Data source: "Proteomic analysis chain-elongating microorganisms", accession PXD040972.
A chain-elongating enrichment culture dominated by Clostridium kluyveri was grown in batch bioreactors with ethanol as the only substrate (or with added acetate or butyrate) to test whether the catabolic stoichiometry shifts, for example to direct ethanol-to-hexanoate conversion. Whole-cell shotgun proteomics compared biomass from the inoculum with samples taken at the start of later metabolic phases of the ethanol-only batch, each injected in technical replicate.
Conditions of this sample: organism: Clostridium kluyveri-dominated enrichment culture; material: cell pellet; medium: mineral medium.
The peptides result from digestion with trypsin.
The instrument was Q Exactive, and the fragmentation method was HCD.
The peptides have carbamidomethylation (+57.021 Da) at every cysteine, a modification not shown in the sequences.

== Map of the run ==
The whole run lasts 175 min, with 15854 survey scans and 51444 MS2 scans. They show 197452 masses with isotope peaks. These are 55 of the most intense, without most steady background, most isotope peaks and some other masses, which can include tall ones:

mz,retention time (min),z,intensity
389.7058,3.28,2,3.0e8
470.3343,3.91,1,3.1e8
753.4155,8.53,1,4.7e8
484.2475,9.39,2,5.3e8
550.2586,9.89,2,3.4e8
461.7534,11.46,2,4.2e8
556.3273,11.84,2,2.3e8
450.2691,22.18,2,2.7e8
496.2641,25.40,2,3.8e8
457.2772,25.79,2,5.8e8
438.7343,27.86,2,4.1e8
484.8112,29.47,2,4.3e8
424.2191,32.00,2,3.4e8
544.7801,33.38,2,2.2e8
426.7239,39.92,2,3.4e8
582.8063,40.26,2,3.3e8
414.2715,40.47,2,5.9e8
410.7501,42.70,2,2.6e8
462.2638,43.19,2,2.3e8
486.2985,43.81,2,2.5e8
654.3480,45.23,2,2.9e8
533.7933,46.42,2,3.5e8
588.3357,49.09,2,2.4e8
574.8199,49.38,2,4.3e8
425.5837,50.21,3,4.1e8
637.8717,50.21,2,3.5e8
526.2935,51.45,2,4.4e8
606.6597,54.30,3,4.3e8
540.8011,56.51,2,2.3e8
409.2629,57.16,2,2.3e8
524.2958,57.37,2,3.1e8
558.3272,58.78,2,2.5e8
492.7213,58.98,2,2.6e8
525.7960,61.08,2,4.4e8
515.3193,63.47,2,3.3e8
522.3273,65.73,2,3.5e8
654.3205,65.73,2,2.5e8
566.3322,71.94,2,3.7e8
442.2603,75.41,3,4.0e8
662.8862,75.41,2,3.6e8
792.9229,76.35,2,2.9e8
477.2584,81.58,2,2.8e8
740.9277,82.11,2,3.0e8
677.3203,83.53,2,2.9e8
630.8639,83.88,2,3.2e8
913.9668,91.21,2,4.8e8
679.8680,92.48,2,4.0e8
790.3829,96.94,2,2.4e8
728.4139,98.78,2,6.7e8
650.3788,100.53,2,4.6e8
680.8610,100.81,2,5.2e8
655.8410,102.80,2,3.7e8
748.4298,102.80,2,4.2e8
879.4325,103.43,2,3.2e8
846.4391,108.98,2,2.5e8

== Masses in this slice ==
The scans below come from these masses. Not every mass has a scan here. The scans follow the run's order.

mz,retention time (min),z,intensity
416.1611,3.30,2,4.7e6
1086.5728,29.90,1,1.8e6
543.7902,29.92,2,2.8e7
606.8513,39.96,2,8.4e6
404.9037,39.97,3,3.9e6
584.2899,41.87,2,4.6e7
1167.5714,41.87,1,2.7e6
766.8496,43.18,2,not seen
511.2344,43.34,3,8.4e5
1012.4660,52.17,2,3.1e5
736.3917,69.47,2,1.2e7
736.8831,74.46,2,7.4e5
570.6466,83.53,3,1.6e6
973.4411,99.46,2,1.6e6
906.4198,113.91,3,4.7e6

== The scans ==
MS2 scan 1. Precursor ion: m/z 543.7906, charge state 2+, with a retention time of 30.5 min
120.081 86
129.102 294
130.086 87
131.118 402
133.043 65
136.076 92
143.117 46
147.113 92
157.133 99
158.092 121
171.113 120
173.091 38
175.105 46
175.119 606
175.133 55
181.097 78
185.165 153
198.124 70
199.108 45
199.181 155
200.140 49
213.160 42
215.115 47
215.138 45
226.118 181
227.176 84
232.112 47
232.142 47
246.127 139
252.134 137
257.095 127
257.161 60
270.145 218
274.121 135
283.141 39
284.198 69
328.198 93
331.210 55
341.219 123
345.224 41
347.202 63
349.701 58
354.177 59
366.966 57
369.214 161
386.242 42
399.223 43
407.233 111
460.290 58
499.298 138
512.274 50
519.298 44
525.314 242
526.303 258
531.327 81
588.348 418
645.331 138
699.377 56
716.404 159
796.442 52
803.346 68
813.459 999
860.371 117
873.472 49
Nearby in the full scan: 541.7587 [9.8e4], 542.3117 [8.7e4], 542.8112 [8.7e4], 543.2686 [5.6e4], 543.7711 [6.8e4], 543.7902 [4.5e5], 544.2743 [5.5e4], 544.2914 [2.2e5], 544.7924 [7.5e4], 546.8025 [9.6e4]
First choice: ICPQGAITAR [0.99]
Peak identities:
120.081 86 unknown
129.102 294 unknown
130.086 87 unknown
131.118 402 unknown
133.043 65 imm. C(cam)
136.076 92 unknown
143.117 46 unknown
147.113 92 unknown
157.133 99 unknown
158.092 121 y1-NH3+
171.113 120 unknown
173.091 38 unknown
175.105 46 unknown
175.119 606 y1+
175.133 55 unknown
181.097 78 unknown
185.165 153 unknown
198.124 70 unknown
199.108 45 unknown
199.181 155 unknown
200.140 49 unknown
213.160 42 unknown
215.115 47 unknown
215.138 45 unknown
226.118 181 unknown
227.176 84 unknown
232.112 47 unknown
232.142 47 unknown
246.127 139 a2+
252.134 137 unknown
257.095 127 unknown
257.161 60 y5-H2O++
270.145 218 unknown
274.121 135 b2+
283.141 39 int(PQG)
284.198 69 unknown
328.198 93 unknown
331.210 55 unknown
341.219 123 unknown
345.224 41 unknown
347.202 63 y3+
349.701 58 y7-H2O++
354.177 59 int(PQGA)
366.966 57 unknown
369.214 161 unknown
386.242 42 unknown
399.223 43 unknown
407.233 111 y8++
460.290 58 y4+
499.298 138 unknown
512.274 50 unknown
519.298 44 unknown
525.314 242 unknown
526.303 258 unknown
531.327 81 y5+
588.348 418 y6+
645.331 138 unknown
699.377 56 y7-NH3+
716.404 159 y7+
796.442 52 y8-NH3+
803.346 68 unknown
813.459 999 y8+
860.371 117 unknown
873.472 49 unknown

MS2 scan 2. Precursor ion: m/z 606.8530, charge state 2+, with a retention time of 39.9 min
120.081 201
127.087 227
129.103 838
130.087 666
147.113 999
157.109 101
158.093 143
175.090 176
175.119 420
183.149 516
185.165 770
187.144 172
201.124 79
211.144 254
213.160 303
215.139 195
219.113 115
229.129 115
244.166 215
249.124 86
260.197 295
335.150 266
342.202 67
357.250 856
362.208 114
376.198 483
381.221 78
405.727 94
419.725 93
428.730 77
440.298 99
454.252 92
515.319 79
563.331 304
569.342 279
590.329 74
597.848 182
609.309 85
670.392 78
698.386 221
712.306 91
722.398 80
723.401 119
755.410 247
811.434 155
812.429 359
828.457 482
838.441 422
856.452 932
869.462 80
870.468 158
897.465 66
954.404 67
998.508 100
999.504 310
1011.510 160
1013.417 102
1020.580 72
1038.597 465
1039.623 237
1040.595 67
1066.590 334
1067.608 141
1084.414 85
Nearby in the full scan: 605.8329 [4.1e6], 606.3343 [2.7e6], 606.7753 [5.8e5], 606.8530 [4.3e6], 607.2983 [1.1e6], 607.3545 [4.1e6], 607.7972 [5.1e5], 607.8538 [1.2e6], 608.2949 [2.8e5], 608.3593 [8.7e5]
First choice: RLGLEEGTPLK [0.99]
Peak identities:
120.081 201 unknown
127.087 227 unknown
129.103 838 y1-H2O+
130.087 666 y1-NH3+
147.113 999 y1+
157.109 101 unknown
158.093 143 unknown
175.090 176 unknown
175.119 420 unknown
183.149 516 unknown
185.165 770 unknown
187.144 172 unknown
201.124 79 unknown
211.144 254 unknown
213.160 303 unknown
215.139 195 unknown
219.113 115 unknown
229.129 115 unknown
244.166 215 unknown
249.124 86 unknown
260.197 295 y2+
335.150 266 unknown
342.202 67 unknown
357.250 856 y3+
362.208 114 unknown
376.198 483 unknown
381.221 78 unknown
405.727 94 unknown
419.725 93 b8-H2O++
428.730 77 b8++
440.298 99 b4+
454.252 92 unknown
515.319 79 y5+
563.331 304 unknown
569.342 279 b5+
590.329 74 unknown
597.848 182 precursor-H2O++
609.309 85 unknown
670.392 78 a6+
698.386 221 b6+
712.306 91 unknown
722.398 80 unknown
723.401 119 unknown
755.410 247 b7+
811.434 155 unknown
812.429 359 unknown
828.457 482 a8+
838.441 422 b8-H2O+
856.452 932 b8+
869.462 80 y8-NH3+
870.468 158 unknown
897.465 66 unknown
954.404 67 unknown
998.508 100 unknown
999.504 310 unknown
1011.510 160 unknown
1013.417 102 unknown
1020.580 72 unknown
1038.597 465 a10+
1039.623 237 unknown
1040.595 67 unknown
1066.590 334 b10+
1067.608 141 unknown
1084.414 85 unknown
Another precursor seems to contribute: IVEFLNNHPK, 2+, precursor 605.83. Ions: b2+ 213.160, y2+ 244.166, b3+ 342.202, y5+ 609.309, y6+ 722.398, y8+ 998.508

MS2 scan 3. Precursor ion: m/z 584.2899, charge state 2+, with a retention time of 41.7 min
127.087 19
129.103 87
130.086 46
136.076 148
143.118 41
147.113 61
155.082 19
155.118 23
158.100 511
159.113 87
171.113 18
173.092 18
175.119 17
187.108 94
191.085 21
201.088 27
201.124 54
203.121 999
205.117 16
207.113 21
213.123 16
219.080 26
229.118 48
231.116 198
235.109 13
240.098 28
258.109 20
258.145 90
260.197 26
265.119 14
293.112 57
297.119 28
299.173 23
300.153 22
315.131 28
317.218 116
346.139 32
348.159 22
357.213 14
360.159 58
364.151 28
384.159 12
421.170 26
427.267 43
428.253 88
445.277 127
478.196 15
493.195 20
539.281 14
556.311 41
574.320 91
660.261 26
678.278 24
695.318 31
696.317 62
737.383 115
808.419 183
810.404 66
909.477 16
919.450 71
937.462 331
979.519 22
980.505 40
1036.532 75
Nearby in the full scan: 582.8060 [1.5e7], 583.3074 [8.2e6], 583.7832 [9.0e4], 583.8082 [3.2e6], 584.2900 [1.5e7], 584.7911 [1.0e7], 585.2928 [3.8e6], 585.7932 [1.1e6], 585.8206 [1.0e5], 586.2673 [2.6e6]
First choice: MVEAYEQGLK [0.99]
Peak identities:
127.087 19 unknown
129.103 87 y1-H2O+
130.086 46 y1-NH3+
136.076 148 imm. Y
143.118 41 int(GL-CO)
147.113 61 y1+
155.082 19 unknown
155.118 23 unknown
158.100 511 unknown
159.113 87 unknown
171.113 18 int(GL)
173.092 18 int(EA-CO)
175.119 17 unknown
187.108 94 unknown
191.085 21 unknown
201.088 27 int(EA)
201.124 54 int(VE-CO)
203.121 999 a2+
205.117 16 unknown
207.113 21 int(AY-CO)
213.123 16 unknown
219.080 26 unknown
229.118 48 int(VE)
231.116 198 b2+
235.109 13 int(AY)
240.098 28 int(EQ-H2O)
258.109 20 int(EQ)
258.145 90 unknown
260.197 26 y2+
265.119 14 int(YE-CO)
293.112 57 int(YE)
297.119 28 int(EQG-H2O)
299.173 23 int(QGL)
300.153 22 int(VEA)
315.131 28 int(EQG)
317.218 116 y3+
346.139 32 int(EAY-H2O)
348.159 22 unknown
357.213 14 unknown
360.159 58 b3+
364.151 28 int(EAY)
384.159 12 unknown
421.170 26 int(YEQ)
427.267 43 y4-H2O+
428.253 88 y4-NH3+
445.277 127 y4+
478.196 15 int(YEQG)
493.195 20 int(EAYE)
539.281 14 unknown
556.311 41 y5-H2O+
574.320 91 y5+
660.261 26 unknown
678.278 24 unknown
695.318 31 unknown
696.317 62 unknown
737.383 115 y6+
808.419 183 y7+
810.404 66 unknown
909.477 16 unknown
919.450 71 y8-H2O+
937.462 331 y8+
979.519 22 unknown
980.505 40 unknown
1036.532 75 y9+

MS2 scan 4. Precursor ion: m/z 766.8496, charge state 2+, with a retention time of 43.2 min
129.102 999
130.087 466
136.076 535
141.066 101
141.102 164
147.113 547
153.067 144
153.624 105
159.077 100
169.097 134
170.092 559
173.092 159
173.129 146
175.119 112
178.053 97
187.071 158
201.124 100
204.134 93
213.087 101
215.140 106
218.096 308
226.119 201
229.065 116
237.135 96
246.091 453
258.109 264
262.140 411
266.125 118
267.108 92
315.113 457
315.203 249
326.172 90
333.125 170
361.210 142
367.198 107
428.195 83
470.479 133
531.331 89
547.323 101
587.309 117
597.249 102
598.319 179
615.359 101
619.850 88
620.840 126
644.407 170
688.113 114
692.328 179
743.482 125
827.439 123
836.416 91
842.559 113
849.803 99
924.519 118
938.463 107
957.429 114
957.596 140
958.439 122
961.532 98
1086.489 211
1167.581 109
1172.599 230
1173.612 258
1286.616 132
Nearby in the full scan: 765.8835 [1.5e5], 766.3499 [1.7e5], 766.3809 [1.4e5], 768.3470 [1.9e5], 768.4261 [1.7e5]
First choice: NMSIEHQAMEVDK picked at isotope +1 [0.99]
Peak identities:
129.102 999 y1-H2O+
130.087 466 y1-NH3+
136.076 535 unknown
141.066 101 unknown
141.102 164 unknown
147.113 547 y1+
153.067 144 unknown
153.624 105 unknown
159.077 100 unknown
169.097 134 unknown
170.092 559 unknown
173.092 159 unknown
173.129 146 unknown
175.119 112 unknown
178.053 97 unknown
187.071 158 unknown
201.124 100 unknown
204.134 93 unknown
213.087 101 unknown
215.140 106 unknown
218.096 308 a2+
226.119 201 unknown
229.065 116 b2-NH3+
237.135 96 unknown
246.091 453 b2+
258.109 264 unknown
262.140 411 y2+
266.125 118 unknown
267.108 92 unknown
315.113 457 b3-H2O+
315.203 249 unknown
326.172 90 unknown
333.125 170 b3+
361.210 142 y3+
367.198 107 unknown
428.195 83 b4-H2O+
470.479 133 unknown
531.331 89 unknown
547.323 101 unknown
587.309 117 unknown
597.249 102 unknown
598.319 179 unknown
615.359 101 unknown
619.850 88 unknown
620.840 126 unknown
644.407 170 unknown
688.113 114 unknown
692.328 179 y6+
743.482 125 unknown
827.439 123 unknown
836.416 91 unknown
842.559 113 unknown
849.803 99 unknown
924.519 118 unknown
938.463 107 unknown
957.429 114 unknown
957.596 140 unknown
958.439 122 unknown
961.532 98 unknown
1086.489 211 y9+
1167.581 109 unknown
1172.599 230 unknown
1173.612 258 unknown
1286.616 132 y11+

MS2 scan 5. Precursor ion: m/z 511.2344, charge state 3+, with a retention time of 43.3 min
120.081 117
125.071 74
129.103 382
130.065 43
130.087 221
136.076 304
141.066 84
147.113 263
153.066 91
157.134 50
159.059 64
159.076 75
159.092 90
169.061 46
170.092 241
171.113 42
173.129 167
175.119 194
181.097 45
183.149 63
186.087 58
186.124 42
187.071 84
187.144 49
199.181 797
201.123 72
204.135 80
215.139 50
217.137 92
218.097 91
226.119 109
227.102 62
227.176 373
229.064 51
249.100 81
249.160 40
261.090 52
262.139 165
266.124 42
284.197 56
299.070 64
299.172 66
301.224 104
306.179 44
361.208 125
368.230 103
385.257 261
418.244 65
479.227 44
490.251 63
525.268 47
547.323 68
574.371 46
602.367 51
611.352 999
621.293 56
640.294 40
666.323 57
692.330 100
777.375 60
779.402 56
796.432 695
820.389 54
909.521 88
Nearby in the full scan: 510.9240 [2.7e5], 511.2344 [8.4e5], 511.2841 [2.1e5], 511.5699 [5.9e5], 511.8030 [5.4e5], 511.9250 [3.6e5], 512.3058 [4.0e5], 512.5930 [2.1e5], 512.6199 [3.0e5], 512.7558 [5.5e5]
First choice: NMSIEHQAMEVDK [0.90]
Peak identities:
120.081 117 unknown
125.071 74 unknown
129.103 382 y1-H2O+
130.065 43 unknown
130.087 221 y1-NH3+
136.076 304 unknown
141.066 84 unknown
147.113 263 y1+
153.066 91 unknown
157.134 50 unknown
159.059 64 unknown
159.076 75 unknown
159.092 90 unknown
169.061 46 unknown
170.092 241 unknown
171.113 42 unknown
173.129 167 unknown
175.119 194 unknown
181.097 45 unknown
183.149 63 unknown
186.087 58 unknown
186.124 42 unknown
187.071 84 unknown
187.144 49 unknown
199.181 797 unknown
201.123 72 unknown
204.135 80 unknown
215.139 50 unknown
217.137 92 unknown
218.097 91 a2+
226.119 109 unknown
227.102 62 unknown
227.176 373 unknown
229.064 51 b2-NH3+
249.100 81 unknown
249.160 40 unknown
261.090 52 unknown
262.139 165 y2+
266.124 42 unknown
284.197 56 unknown
299.070 64 unknown
299.172 66 unknown
301.224 104 unknown
306.179 44 unknown
361.208 125 y3+
368.230 103 unknown
385.257 261 unknown
418.244 65 unknown
479.227 44 y8++
490.251 63 y4+
525.268 47 unknown
547.323 68 unknown
574.371 46 unknown
602.367 51 unknown
611.352 999 unknown
621.293 56 y5+
640.294 40 unknown
666.323 57 unknown
692.330 100 y6+
777.375 60 unknown
779.402 56 unknown
796.432 695 unknown
820.389 54 y7+
909.521 88 unknown

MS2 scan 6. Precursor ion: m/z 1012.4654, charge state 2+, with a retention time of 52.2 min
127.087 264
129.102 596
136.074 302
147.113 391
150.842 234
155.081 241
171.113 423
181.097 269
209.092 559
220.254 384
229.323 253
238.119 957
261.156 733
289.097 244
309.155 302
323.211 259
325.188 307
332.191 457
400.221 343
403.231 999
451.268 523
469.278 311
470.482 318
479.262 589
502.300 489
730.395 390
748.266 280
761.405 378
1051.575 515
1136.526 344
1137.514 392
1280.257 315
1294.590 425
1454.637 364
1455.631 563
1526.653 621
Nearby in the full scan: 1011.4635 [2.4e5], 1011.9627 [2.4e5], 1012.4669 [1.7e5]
First choice: GAGPTLACGTGSCACVVAANK picked at isotope +2 [0.90]
Peak identities:
127.087 264 unknown
129.102 596 y1-H2O+
136.074 302 unknown
147.113 391 y1+
150.842 234 unknown
155.081 241 unknown
171.113 423 unknown
181.097 269 unknown
209.092 559 unknown
220.254 384 unknown
229.323 253 unknown
238.119 957 unknown
261.156 733 y2+
289.097 244 int(ACG)
309.155 302 unknown
323.211 259 unknown
325.188 307 unknown
332.191 457 y3+
400.221 343 unknown
403.231 999 y4+
451.268 523 unknown
469.278 311 unknown
470.482 318 unknown
479.262 589 b6-H2O+
502.300 489 y5+
730.395 390 unknown
748.266 280 unknown
761.405 378 y7+
1051.575 515 unknown
1136.526 344 y11+
1137.514 392 unknown
1280.257 315 unknown
1294.590 425 y13+
1454.637 364 y14+
1455.631 563 y14+ 13C
1526.653 621 unknown

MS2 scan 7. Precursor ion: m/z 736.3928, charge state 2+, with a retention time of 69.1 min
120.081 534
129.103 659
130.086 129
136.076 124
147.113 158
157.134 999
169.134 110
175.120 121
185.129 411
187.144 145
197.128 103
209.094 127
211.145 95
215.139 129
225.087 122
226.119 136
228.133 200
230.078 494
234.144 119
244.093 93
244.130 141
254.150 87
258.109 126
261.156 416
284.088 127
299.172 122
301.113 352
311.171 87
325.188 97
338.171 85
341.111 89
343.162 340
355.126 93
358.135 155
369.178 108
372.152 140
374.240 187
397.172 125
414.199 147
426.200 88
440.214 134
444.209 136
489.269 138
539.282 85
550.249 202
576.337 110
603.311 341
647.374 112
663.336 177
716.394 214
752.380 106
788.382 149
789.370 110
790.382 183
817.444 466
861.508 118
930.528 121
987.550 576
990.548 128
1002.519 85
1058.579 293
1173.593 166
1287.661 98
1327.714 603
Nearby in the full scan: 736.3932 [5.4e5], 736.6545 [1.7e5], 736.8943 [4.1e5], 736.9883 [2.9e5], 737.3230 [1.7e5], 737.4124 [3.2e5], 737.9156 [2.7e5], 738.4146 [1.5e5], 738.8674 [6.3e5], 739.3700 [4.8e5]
First choice: ALNDAGLTINDINK [0.99]
Peak identities:
120.081 534 unknown
129.103 659 y1-H2O+
130.086 129 y1-NH3+
136.076 124 unknown
147.113 158 y1+
157.134 999 a2+
169.134 110 unknown
175.120 121 unknown
185.129 411 b2+
187.144 145 int(LT-CO)
197.128 103 int(LT-H2O)
209.094 127 unknown
211.145 95 unknown
215.139 129 int(LT)
225.087 122 unknown
226.119 136 unknown
228.133 200 int(LN)
230.078 494 int(ND)
234.144 119 unknown
244.093 93 int(DAG)
244.130 141 y2-NH3+
254.150 87 unknown
258.109 126 unknown
261.156 416 y2+
284.088 127 unknown
299.172 122 b3+
301.113 352 int(NDA)
311.171 87 unknown
325.188 97 unknown
338.171 85 unknown
341.111 89 unknown
343.162 340 int(LND)
355.126 93 unknown
358.135 155 int(NDAG)
369.178 108 unknown
372.152 140 unknown
374.240 187 y3+
397.172 125 b4-NH3+
414.199 147 b4+
426.200 88 unknown
440.214 134 unknown
444.209 136 int(TIND)
489.269 138 y4+
539.282 85 unknown
550.249 202 unknown
576.337 110 unknown
603.311 341 y5+
647.374 112 unknown
663.336 177 unknown
716.394 214 y6+
752.380 106 unknown
788.382 149 unknown
789.370 110 unknown
790.382 183 unknown
817.444 466 y7+
861.508 118 unknown
930.528 121 y8+
987.550 576 y9+
990.548 128 unknown
1002.519 85 unknown
1058.579 293 y10+
1173.593 166 unknown
1287.661 98 y12+
1327.714 603 unknown

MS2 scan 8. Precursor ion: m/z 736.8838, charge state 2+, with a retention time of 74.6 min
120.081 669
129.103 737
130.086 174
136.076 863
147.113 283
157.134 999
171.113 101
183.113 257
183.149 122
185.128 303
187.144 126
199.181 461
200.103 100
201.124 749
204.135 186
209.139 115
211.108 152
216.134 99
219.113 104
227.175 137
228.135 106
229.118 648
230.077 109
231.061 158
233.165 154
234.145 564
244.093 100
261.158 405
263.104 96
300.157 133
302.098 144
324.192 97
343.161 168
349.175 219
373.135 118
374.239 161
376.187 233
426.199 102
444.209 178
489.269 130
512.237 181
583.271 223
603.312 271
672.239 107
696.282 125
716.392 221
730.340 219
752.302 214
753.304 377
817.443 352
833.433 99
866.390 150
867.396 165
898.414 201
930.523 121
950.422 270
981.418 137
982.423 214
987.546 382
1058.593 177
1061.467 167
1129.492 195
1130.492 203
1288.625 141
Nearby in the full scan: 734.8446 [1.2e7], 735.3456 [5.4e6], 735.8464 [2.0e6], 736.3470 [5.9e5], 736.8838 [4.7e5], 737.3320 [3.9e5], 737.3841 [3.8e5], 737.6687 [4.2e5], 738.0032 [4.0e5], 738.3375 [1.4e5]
Compared with scan 7, this peptide measures about 0.98 Da heavier. Recurring here: that scan's y3+, y4+, y5+, y6+, y7+, y8+, y9+ and y10+. Moved by the same mass: that scan's b3+ to 300.157, y12+ to 1288.625.
First choice: ALN[Deamidated]DAGLTINDINK [0.99]
Peak identities:
120.081 669 unknown
129.103 737 y1-H2O+
130.086 174 y1-NH3+
136.076 863 unknown
147.113 283 y1+
157.134 999 a2+
171.113 101 unknown
183.113 257 unknown
183.149 122 unknown
185.128 303 b2+
187.144 126 unknown
199.181 461 unknown
200.103 100 unknown
201.124 749 unknown
204.135 186 unknown
209.139 115 unknown
211.108 152 unknown
216.134 99 unknown
219.113 104 unknown
227.175 137 unknown
228.135 106 unknown
229.118 648 unknown
230.077 109 unknown
231.061 158 unknown
233.165 154 unknown
234.145 564 unknown
244.093 100 int(DAG)
261.158 405 y2+
263.104 96 unknown
300.157 133 b3+
302.098 144 int(N[Deamidated]DA)
324.192 97 unknown
343.161 168 int(IND)
349.175 219 unknown
373.135 118 unknown
374.239 161 y3+
376.187 233 unknown
426.199 102 unknown
444.209 178 int(TIND)
489.269 130 y4+
512.237 181 unknown
583.271 223 unknown
603.312 271 y5+
672.239 107 unknown
696.282 125 unknown
716.392 221 y6+
730.340 219 unknown
752.302 214 unknown
753.304 377 unknown
817.443 352 y7+
833.433 99 unknown
866.390 150 unknown
867.396 165 unknown
898.414 201 unknown
930.523 121 y8+
950.422 270 unknown
981.418 137 unknown
982.423 214 unknown
987.546 382 y9+
1058.593 177 y10+
1061.467 167 unknown
1129.492 195 unknown
1130.492 203 unknown
1288.625 141 y12+

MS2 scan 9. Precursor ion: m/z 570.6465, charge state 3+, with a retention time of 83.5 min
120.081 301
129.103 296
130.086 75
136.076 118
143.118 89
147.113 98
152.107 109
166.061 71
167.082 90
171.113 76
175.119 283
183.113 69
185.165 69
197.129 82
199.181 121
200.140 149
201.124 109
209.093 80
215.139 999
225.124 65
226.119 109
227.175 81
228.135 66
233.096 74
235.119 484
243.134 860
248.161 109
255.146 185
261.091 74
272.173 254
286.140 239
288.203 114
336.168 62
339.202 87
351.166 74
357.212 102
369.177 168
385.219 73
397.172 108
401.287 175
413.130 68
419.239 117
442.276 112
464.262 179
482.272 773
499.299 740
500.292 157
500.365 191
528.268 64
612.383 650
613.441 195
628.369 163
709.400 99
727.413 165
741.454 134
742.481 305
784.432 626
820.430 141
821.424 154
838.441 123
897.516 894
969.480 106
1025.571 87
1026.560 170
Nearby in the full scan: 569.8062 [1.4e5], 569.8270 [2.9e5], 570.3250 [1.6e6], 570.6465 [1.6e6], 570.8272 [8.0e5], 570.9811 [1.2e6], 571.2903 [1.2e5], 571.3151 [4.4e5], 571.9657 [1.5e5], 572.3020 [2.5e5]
First choice: DKLITGLMENIPHTK [0.99]
Peak identities:
120.081 301 unknown
129.103 296 y1-H2O+
130.086 75 y1-NH3+
136.076 118 unknown
143.118 89 unknown
147.113 98 y1+
152.107 109 unknown
166.061 71 unknown
167.082 90 unknown
171.113 76 unknown
175.119 283 unknown
183.113 69 unknown
185.165 69 unknown
197.129 82 unknown
199.181 121 unknown
200.140 149 unknown
201.124 109 unknown
209.093 80 unknown
215.139 999 unknown
225.124 65 unknown
226.119 109 b2-H2O+
227.175 81 unknown
228.135 66 unknown
233.096 74 unknown
235.119 484 unknown
243.134 860 unknown
248.161 109 y2+
255.146 185 unknown
261.091 74 unknown
272.173 254 unknown
286.140 239 unknown
288.203 114 unknown
336.168 62 unknown
339.202 87 b3-H2O+
351.166 74 unknown
357.212 102 b3+
369.177 168 unknown
385.219 73 y3+
397.172 108 unknown
401.287 175 unknown
413.130 68 unknown
419.239 117 unknown
442.276 112 unknown
464.262 179 y4-H2O+
482.272 773 y4+
499.299 740 unknown
500.292 157 unknown
500.365 191 unknown
528.268 64 unknown
612.383 650 unknown
613.441 195 unknown
628.369 163 b6+
709.400 99 y6+
727.413 165 unknown
741.454 134 b7+
742.481 305 unknown
784.432 626 unknown
820.430 141 y7-H2O+
821.424 154 y7-NH3+
838.441 123 y7+
897.516 894 unknown
969.480 106 y8+
1025.571 87 unknown
1026.560 170 unknown
Another precursor seems to contribute: LELGDIGGIPR, 2+, precursor 570.32. Ions: y1+ 175.119, b2+ 243.134, y2+ 272.173, y4+ 442.276, y5+ 499.299, b5+ 528.268, y6+ 612.383, y7+ 727.413, y8+ 784.432, y9+ 897.516, y10+ 1026.560

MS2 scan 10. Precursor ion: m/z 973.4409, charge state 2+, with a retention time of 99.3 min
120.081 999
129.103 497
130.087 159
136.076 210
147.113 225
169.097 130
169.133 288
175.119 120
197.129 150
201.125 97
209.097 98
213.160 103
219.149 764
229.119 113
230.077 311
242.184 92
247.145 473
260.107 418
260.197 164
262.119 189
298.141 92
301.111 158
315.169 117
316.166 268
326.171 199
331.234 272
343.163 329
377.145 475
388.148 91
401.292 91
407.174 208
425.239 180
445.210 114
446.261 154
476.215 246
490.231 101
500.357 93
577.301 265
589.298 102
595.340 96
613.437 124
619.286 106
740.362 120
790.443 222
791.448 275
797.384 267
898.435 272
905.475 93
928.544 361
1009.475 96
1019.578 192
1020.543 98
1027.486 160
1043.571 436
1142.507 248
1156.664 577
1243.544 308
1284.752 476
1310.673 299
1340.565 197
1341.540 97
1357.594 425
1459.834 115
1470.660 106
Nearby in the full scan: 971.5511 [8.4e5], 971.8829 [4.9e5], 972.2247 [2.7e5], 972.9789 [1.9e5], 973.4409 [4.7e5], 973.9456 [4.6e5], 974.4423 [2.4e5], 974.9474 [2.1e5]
First choice: VFNDLNTDETGYMDALK [0.90]
Peak identities:
120.081 999 imm. F
129.103 497 y1-H2O+
130.087 159 y1-NH3+
136.076 210 imm. Y
147.113 225 y1+
169.097 130 unknown
169.133 288 unknown
175.119 120 unknown
197.129 150 unknown
201.125 97 int(DL-CO)
209.097 98 unknown
213.160 103 unknown
219.149 764 a2+
229.119 113 int(DL)
230.077 311 int(ND)
242.184 92 y2-H2O+
247.145 473 b2+
260.107 418 unknown
260.197 164 y2+
262.119 189 int(FN)
298.141 92 unknown
301.111 158 unknown
315.169 117 unknown
316.166 268 unknown
326.171 199 unknown
331.234 272 y3+
343.163 329 int(NDL)
377.145 475 int(FND)
388.148 91 unknown
401.292 91 unknown
407.174 208 unknown
425.239 180 unknown
445.210 114 unknown
446.261 154 y4+
476.215 246 b4+
490.231 101 int(FNDL)
500.357 93 unknown
577.301 265 y5+
589.298 102 b5+
595.340 96 unknown
613.437 124 unknown
619.286 106 unknown
740.362 120 y6+
790.443 222 unknown
791.448 275 unknown
797.384 267 y7+
898.435 272 y8+
905.475 93 unknown
928.544 361 unknown
1009.475 96 y9-H2O+
1019.578 192 unknown
1020.543 98 unknown
1027.486 160 y9+
1043.571 436 unknown
1142.507 248 y10+
1156.664 577 unknown
1243.544 308 y11+
1284.752 476 unknown
1310.673 299 unknown
1340.565 197 y12-NH3+
1341.540 97 unknown
1357.594 425 y12+
1459.834 115 unknown
1470.660 106 unknown

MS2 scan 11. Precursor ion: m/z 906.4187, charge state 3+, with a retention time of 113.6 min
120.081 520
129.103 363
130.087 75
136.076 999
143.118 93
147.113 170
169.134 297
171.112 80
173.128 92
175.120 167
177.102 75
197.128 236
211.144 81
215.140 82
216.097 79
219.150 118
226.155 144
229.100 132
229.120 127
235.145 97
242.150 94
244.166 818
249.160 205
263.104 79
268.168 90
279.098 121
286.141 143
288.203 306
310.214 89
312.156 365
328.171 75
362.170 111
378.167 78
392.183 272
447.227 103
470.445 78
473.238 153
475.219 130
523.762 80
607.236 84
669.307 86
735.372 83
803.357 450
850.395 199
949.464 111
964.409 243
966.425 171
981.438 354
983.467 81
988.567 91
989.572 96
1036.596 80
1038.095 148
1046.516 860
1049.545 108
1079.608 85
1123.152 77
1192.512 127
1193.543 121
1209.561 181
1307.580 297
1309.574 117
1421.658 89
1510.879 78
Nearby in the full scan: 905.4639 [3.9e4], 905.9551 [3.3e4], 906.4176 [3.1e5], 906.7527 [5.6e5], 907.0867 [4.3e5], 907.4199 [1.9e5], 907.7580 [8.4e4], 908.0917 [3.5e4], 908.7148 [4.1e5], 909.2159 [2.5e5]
First choice: LYDFINDNPMVEGYPVDYVNDPK [0.90]
Peak identities:
120.081 520 imm. F
129.103 363 y1-H2O+
130.087 75 y1-NH3+
136.076 999 imm. Y
143.118 93 unknown
147.113 170 y1+
169.134 297 unknown
171.112 80 unknown
173.128 92 unknown
175.120 167 unknown
177.102 75 unknown
197.128 236 unknown
211.144 81 unknown
215.140 82 unknown
216.097 79 unknown
219.150 118 unknown
226.155 144 y2-H2O+
229.100 132 unknown
229.120 127 unknown
235.145 97 unknown
242.150 94 unknown
244.166 818 y2+
249.160 205 a2+
263.104 79 unknown
268.168 90 unknown
279.098 121 unknown
286.141 143 int(VEG)
288.203 306 unknown
310.214 89 unknown
312.156 365 int(PVD)
328.171 75 int(PMV)
362.170 111 unknown
378.167 78 int(VDY)
392.183 272 b3+
447.227 103 unknown
470.445 78 unknown
473.238 153 y4+
475.219 130 int(YPVD)
523.762 80 y9++
607.236 84 unknown
669.307 86 unknown
735.372 83 y6+
803.357 450 unknown
850.395 199 y7+
949.464 111 y8+
964.409 243 unknown
966.425 171 unknown
981.438 354 unknown
983.467 81 unknown
988.567 91 unknown
989.572 96 unknown
1036.596 80 unknown
1038.095 148 unknown
1046.516 860 y9+
1049.545 108 unknown
1079.608 85 unknown
1123.152 77 unknown
1192.512 127 unknown
1193.543 121 unknown
1209.561 181 unknown
1307.580 297 unknown
1309.574 117 unknown
1421.658 89 unknown
1510.879 78 unknown

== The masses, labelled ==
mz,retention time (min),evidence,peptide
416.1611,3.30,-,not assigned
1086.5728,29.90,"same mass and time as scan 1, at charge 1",ICPQGAITAR
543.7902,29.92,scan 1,ICPQGAITAR
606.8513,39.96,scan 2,RLGLEEGTPLK
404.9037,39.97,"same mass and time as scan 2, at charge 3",RLGLEEGTPLK
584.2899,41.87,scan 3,MVEAYEQGLK
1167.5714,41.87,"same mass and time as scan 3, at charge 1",MVEAYEQGLK
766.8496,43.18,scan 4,NMSIEHQAMEVDK picked at isotope +1
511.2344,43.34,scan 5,NMSIEHQAMEVDK
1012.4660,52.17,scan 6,GAGPTLACGTGSCACVVAANK picked at isotope +2
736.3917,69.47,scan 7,ALNDAGLTINDINK
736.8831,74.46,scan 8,ALN[Deamidated]DAGLTINDINK
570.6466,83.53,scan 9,DKLITGLMENIPHTK
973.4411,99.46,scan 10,VFNDLNTDETGYMDALK
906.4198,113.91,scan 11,LYDFINDNPMVEGYPVDYVNDPK